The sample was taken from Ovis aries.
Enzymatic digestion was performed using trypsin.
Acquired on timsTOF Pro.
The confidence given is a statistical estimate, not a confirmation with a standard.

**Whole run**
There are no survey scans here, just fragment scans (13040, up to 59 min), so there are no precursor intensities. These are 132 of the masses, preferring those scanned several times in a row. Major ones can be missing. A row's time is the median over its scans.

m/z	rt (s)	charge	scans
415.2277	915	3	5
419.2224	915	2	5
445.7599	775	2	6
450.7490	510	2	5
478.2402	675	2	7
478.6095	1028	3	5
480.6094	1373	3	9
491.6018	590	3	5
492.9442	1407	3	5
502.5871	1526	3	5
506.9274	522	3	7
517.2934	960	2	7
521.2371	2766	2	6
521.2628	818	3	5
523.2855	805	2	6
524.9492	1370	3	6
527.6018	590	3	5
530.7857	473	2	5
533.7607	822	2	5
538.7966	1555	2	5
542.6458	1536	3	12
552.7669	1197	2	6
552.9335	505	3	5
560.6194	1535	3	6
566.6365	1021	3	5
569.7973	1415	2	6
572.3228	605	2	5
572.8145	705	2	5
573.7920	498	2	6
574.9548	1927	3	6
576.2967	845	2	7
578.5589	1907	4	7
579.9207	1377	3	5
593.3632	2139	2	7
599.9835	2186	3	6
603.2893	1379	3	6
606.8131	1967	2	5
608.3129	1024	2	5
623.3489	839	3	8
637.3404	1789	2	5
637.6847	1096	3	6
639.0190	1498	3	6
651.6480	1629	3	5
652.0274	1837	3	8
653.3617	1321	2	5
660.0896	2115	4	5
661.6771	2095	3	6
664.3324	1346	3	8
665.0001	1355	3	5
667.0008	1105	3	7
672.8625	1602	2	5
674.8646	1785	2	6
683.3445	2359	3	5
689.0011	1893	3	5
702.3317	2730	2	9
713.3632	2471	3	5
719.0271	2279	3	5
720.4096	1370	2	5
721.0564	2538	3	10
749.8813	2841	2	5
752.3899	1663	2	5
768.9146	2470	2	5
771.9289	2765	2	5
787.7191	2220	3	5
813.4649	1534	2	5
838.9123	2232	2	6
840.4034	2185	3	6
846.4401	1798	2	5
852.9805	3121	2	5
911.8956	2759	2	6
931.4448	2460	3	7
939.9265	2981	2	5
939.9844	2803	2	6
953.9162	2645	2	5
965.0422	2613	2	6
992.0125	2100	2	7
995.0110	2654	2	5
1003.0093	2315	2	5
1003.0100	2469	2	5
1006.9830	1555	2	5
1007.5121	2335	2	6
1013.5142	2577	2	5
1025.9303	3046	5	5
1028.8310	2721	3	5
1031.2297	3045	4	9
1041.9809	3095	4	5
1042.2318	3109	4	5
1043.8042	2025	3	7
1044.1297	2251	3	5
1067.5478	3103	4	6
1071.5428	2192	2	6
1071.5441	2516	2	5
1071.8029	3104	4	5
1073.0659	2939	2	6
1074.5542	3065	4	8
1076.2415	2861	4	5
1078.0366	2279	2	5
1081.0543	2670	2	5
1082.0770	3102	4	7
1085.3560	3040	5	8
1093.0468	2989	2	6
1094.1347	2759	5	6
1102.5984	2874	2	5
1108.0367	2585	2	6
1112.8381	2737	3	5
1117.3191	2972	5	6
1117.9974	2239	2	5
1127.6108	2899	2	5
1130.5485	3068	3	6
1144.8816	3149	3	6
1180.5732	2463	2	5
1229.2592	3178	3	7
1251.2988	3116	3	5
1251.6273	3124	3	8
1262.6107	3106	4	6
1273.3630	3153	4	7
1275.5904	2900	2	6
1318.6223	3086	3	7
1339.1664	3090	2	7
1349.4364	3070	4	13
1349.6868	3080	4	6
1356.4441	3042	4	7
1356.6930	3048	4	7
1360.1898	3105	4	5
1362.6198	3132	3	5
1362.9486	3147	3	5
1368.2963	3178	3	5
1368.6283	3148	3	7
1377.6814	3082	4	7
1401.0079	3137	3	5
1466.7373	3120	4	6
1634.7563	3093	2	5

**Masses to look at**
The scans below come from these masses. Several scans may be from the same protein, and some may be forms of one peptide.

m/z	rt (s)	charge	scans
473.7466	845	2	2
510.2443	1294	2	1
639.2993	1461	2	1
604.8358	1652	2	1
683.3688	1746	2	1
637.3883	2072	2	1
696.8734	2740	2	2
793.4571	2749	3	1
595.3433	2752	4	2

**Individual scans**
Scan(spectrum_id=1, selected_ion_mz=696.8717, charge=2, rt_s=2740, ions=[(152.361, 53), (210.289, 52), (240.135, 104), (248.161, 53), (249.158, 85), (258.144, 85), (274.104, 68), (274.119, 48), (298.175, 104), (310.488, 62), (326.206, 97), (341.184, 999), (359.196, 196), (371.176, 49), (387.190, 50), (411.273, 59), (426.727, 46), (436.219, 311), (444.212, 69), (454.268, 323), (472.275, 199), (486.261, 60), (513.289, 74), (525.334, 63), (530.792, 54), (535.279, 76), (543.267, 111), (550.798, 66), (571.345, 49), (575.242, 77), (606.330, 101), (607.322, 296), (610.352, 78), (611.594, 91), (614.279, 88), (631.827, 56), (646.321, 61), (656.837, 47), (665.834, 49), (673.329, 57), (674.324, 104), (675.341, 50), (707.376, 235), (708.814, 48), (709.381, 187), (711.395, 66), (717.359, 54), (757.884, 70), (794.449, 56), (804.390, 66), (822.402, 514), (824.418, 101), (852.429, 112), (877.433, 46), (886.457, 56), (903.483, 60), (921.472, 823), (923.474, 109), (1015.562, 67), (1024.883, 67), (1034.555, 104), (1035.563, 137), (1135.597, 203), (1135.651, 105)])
Marked peaks:
248.161	y2
436.219	y4
606.330	y6
707.376	y7
822.402	y8
921.472	y9
1034.555	y10
1135.597	y11
258.144	b2
359.196	b3
472.275	b4
571.345	b5
804.390	y8-18
240.135	b2-18
341.184	b3-18
454.268	b4-18
274.104	internal DTG
387.190	internal DTGI
Call: [Carbamyl]-TLTIVDTGIGMTK, favoured; or [Carbamyl]-TLTLVDTGIGMTK, outside chance
I/L variants: identical fragment masses.

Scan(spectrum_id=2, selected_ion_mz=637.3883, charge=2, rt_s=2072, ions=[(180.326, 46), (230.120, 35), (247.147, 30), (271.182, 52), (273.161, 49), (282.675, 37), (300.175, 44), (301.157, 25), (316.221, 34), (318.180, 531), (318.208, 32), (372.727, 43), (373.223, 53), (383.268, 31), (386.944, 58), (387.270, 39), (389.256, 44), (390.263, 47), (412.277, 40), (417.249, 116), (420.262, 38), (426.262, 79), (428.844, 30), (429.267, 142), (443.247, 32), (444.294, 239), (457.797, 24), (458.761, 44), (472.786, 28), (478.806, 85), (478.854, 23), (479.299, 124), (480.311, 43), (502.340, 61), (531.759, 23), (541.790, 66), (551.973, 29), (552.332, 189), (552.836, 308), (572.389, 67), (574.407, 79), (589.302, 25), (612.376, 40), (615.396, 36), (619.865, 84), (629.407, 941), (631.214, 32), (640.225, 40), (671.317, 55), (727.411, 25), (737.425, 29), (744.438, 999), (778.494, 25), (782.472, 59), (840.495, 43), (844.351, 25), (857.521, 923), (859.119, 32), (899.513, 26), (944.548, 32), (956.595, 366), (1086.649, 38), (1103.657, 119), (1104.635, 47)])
Marked peaks:
387.270	y3
444.294	y4
572.389	y5
629.407	y6
744.438	y7
372.727	y7(2+)
857.521	y8
429.267	y8(2+)
956.595	y9
478.806	y9(2+)
1103.657	y10
552.332	y10(2+)
318.180	b3
417.249	b4
271.182	y2-17
612.376	y6-17
727.411	y7-17
840.495	y8-17
420.262	y8-18(2+)
1086.649	y10-17
300.175	b3-18
389.256	a4
247.147	internal FV
Call: GLFVIDGKGVLR, secure

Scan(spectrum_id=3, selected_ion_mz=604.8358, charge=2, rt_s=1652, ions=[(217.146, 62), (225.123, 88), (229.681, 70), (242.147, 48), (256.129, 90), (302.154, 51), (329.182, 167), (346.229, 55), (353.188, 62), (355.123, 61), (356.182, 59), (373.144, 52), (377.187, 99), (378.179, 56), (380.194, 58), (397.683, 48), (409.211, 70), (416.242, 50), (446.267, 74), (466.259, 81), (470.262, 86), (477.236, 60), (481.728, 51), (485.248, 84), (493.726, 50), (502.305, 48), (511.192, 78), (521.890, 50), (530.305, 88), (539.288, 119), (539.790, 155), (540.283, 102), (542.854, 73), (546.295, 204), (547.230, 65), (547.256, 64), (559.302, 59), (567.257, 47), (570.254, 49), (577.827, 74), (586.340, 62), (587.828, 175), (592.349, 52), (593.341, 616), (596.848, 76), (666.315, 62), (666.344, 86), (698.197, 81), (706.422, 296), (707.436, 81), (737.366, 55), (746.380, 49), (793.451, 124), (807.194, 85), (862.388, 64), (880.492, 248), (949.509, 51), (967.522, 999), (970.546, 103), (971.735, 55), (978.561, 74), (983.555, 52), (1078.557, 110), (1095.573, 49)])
Marked peaks:
446.267	y4
593.341	y5
706.422	y6
793.451	y7
880.492	y8
967.522	y9
1095.573	y10
242.147	b2
329.182	b3
949.509	y9-18
1078.557	y10-17
539.288	y10-18(2+)
539.790	y10-17(2+)
225.123	b2-17
746.380	b7-17
Call: LQSSSIFTVAR, secure

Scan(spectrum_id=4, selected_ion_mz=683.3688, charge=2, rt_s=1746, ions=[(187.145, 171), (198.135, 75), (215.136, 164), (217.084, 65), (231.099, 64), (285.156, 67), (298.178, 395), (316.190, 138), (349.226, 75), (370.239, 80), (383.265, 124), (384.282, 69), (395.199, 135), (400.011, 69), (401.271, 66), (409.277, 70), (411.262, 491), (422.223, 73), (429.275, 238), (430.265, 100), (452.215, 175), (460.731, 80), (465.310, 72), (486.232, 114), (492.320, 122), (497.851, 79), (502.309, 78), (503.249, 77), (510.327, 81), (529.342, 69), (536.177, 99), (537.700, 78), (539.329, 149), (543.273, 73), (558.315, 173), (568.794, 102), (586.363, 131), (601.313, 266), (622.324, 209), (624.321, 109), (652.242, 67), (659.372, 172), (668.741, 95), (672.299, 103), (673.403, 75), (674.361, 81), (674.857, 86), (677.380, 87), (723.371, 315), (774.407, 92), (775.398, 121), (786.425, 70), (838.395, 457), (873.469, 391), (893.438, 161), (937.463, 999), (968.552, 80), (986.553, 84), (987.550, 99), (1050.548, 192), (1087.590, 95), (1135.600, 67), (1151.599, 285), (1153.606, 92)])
Marked peaks:
395.199	y3
452.215	y4
622.324	y6
723.371	y7
838.395	y8
937.463	y9
1050.548	y10
1151.599	y11
215.136	b2
316.190	b3
429.275	b4
659.372	y7-64
873.469	y9-64
460.731	y9-17(2+)
986.553	y10-64
624.321	y12-17(2+)
298.178	b3-18
411.262	b4-18
510.327	b5-18
187.145	a2
674.361	precursor-18(2+)
674.857	precursor-17(2+)
217.084	internal DT
987.550	y10-64 iso1
Call: TLTLVDTGIGM[Oxidation]TK, uncertain; or TLTIVDTGIGM[Oxidation]TK, uncertain
I/L variants: identical fragment masses.

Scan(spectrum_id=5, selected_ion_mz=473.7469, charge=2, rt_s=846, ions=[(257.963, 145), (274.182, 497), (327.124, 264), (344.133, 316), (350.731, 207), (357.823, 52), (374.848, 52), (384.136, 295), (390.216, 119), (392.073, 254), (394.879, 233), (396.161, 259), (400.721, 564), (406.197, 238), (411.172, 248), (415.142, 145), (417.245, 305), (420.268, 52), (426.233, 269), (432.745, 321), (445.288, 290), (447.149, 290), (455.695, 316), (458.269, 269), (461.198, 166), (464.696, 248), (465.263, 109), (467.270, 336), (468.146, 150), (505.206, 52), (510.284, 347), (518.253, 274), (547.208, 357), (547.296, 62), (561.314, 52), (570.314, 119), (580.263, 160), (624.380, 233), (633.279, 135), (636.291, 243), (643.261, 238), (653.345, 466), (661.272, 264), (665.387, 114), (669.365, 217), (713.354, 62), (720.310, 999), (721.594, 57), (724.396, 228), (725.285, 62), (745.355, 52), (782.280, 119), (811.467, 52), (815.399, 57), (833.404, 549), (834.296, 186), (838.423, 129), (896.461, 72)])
Marked peaks:
274.182	y2
518.253	y4
633.279	y5
720.310	y6
Call: LLSDEDVR, secure

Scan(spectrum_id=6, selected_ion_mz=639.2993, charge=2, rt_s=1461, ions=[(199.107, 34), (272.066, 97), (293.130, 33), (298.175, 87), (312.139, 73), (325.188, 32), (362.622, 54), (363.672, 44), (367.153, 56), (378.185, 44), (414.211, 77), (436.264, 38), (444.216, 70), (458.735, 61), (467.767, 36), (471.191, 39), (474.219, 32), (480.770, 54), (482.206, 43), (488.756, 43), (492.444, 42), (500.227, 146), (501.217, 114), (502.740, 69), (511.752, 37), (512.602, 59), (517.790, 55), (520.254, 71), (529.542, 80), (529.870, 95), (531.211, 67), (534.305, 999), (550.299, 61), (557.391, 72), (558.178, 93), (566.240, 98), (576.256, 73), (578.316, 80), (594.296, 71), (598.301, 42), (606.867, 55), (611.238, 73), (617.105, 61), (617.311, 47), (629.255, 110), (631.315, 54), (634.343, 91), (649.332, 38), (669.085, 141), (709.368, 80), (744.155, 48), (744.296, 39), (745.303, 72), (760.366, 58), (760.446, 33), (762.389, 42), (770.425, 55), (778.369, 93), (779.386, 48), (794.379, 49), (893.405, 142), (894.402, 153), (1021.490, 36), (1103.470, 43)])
Marked peaks:
534.305	y4
649.332	y5
778.369	y6
893.405	y7
1021.490	y8
500.227	b4
629.255	b5
744.296	b6
1103.470	b9
631.315	y5-18
760.366	y6-18
502.740	y8-17(2+)
482.206	b4-18
611.238	b5-18
894.402	y7 iso1
Call: C[Pyro-carbamidomethyl]LKDEDPYVR, favoured

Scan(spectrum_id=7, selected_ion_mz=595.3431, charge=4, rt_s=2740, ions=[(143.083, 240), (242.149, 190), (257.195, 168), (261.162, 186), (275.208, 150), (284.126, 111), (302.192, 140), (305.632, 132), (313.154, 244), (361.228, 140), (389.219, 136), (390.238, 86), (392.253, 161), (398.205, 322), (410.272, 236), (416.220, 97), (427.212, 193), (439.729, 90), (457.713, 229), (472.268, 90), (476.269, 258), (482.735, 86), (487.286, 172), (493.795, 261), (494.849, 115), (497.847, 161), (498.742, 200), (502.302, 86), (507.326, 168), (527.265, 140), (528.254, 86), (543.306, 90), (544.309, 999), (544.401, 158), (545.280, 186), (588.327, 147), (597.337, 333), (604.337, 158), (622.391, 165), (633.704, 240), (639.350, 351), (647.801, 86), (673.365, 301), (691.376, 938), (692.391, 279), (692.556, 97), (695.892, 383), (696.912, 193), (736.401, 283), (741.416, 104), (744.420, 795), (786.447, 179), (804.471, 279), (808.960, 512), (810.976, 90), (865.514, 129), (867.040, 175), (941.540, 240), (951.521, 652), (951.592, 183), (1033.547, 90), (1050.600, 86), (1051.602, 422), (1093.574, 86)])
Marked peaks:
1093.574	y9
639.350	y11(2+)
695.892	y12(2+)
744.420	y13(2+)
472.268	y4-17
543.306	y5-17
Call: AVVPDPALKPLALLYEQAASRR, uncertain

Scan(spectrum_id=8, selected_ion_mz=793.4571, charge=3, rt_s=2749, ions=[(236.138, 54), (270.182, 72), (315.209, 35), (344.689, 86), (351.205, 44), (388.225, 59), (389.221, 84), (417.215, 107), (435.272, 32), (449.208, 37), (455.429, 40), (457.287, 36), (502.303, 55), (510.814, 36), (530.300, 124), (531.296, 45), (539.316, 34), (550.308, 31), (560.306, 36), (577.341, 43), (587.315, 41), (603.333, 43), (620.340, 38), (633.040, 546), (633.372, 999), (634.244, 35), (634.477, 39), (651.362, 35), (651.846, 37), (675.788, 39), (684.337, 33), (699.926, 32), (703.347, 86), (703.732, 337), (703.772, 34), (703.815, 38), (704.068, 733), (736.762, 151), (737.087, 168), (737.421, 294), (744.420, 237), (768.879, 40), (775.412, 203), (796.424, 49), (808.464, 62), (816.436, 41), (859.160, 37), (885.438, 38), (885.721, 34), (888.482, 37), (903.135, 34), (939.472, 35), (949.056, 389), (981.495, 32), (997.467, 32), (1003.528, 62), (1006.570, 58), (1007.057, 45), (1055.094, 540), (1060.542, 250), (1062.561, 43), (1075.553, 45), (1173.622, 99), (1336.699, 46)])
Marked peaks:
744.420	y13(2+)
808.464	y14(2+)
949.056	y17(2+)
1006.570	y18(2+)
1055.094	y19(2+)
703.732	y19(3+)
270.182	b3
1075.553	y9-18
704.068	y19(3+) iso1
Call: AVVPDPALKPLALLYEQAASRR, probable

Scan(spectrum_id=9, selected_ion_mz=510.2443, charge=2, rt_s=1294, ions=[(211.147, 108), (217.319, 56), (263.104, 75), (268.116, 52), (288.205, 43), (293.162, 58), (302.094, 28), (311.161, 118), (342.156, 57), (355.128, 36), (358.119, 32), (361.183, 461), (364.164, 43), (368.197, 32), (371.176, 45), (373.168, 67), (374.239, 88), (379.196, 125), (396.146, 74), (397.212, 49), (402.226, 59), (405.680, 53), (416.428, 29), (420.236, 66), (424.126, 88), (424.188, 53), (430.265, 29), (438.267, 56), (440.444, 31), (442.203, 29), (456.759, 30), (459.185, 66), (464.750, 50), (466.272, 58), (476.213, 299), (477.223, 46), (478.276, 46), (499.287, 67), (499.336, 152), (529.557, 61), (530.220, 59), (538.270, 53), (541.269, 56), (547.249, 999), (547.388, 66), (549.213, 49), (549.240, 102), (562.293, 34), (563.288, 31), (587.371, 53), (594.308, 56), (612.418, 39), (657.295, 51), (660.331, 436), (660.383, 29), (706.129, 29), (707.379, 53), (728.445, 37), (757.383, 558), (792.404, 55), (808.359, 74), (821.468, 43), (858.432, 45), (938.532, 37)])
Marked peaks:
361.183	y3
476.213	y4
547.249	y5
660.331	y6
757.383	y7
379.196	y7(2+)
263.104	b2
459.185	y4-17
530.220	y5-17
397.212	internal PIAD
Call: DFPIADGER, secure

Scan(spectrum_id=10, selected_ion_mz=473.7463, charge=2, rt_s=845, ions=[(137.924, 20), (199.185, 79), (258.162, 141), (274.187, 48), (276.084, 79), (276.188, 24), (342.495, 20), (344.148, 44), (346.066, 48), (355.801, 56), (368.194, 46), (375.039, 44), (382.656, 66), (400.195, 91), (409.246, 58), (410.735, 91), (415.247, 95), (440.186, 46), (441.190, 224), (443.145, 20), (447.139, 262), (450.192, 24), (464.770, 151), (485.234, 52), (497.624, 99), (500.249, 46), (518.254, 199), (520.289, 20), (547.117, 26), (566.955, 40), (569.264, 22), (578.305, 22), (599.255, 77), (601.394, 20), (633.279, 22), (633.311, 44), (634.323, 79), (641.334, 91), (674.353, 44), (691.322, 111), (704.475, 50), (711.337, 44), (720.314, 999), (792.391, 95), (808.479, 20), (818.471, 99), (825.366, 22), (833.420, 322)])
Same precursor as scan 5 and at about the same time. Shared peaks include scan 5's y2, y4, y5 and y6.
Marked peaks:
274.187	y2
518.254	y4
633.279	y5
720.314	y6
500.249	y4-18
344.148	internal EDV
447.139	internal SDED
Call: LLSDEDVR, secure

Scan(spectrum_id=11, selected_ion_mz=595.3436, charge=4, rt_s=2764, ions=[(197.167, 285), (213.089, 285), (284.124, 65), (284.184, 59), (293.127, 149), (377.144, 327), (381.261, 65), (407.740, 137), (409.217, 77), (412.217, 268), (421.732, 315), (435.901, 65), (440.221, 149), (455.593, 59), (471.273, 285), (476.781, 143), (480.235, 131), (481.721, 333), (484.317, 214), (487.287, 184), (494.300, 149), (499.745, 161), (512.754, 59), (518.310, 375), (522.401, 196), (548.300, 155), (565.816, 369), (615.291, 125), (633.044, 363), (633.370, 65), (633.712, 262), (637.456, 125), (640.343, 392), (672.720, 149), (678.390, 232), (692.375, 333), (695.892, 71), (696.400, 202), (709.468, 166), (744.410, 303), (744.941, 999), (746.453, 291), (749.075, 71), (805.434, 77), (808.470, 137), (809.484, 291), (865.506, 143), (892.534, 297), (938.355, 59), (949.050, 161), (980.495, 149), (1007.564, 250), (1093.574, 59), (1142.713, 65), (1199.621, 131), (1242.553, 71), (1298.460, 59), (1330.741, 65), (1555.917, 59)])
Same neutral mass as scan 8, in a different charge state and at about the same time. The peaks in common include that scan's y13(2+), y14(2+) and y17(2+).
Marked peaks:
409.217	y7(2+)
980.495	y8
1093.574	y9
695.892	y12(2+)
744.410	y13(2+)
808.470	y14(2+)
949.050	y17(2+)
633.044	y17(3+)
471.273	y4-18
Call: AVVPDPALKPLALLYEQAASRR, probable

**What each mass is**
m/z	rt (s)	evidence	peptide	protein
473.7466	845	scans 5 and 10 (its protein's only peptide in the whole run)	LLSDEDVR	Neutrophil cytosol factor 4 (A0A6P3EB22) (rests on one peptide)
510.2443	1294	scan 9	DFPIADGER	CA2
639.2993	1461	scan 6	C[Pyro-carbamidomethyl]LKDEDPYVR (uncertain)	AP complex subunit beta (A0A6P7D231), if the peptide is right
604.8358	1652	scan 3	LQSSSIFTVAR	AP complex subunit beta (A0A6P7D231)
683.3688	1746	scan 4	TLTLVDTGIGM[Oxidation]TK (I or L uncertain)	HSP90AA1
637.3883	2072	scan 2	GLFVIDGKGVLR	PRDX2
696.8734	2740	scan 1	[Carbamyl]-TLTIVDTGIGMTK (I or L uncertain)	HSP90AA1
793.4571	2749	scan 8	AVVPDPALKPLALLYEQAASRR	CA2
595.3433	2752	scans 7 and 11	AVVPDPALKPLALLYEQAASRR	CA2

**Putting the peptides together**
- Scans 1 and 4: 2 peptides of Heat shock protein 90 alpha family class A member 1 (HSP90AA1, A0AC11BLB7). These scans cover residues 143-155 of its 788 residues.
- Scans 8, 9 and 11: 2 peptides of Carbonic anhydrase 2 (CA2, P00922). These scans cover residues 19-27 and 37-58 of its 260 residues. Scan 7 may belong here too.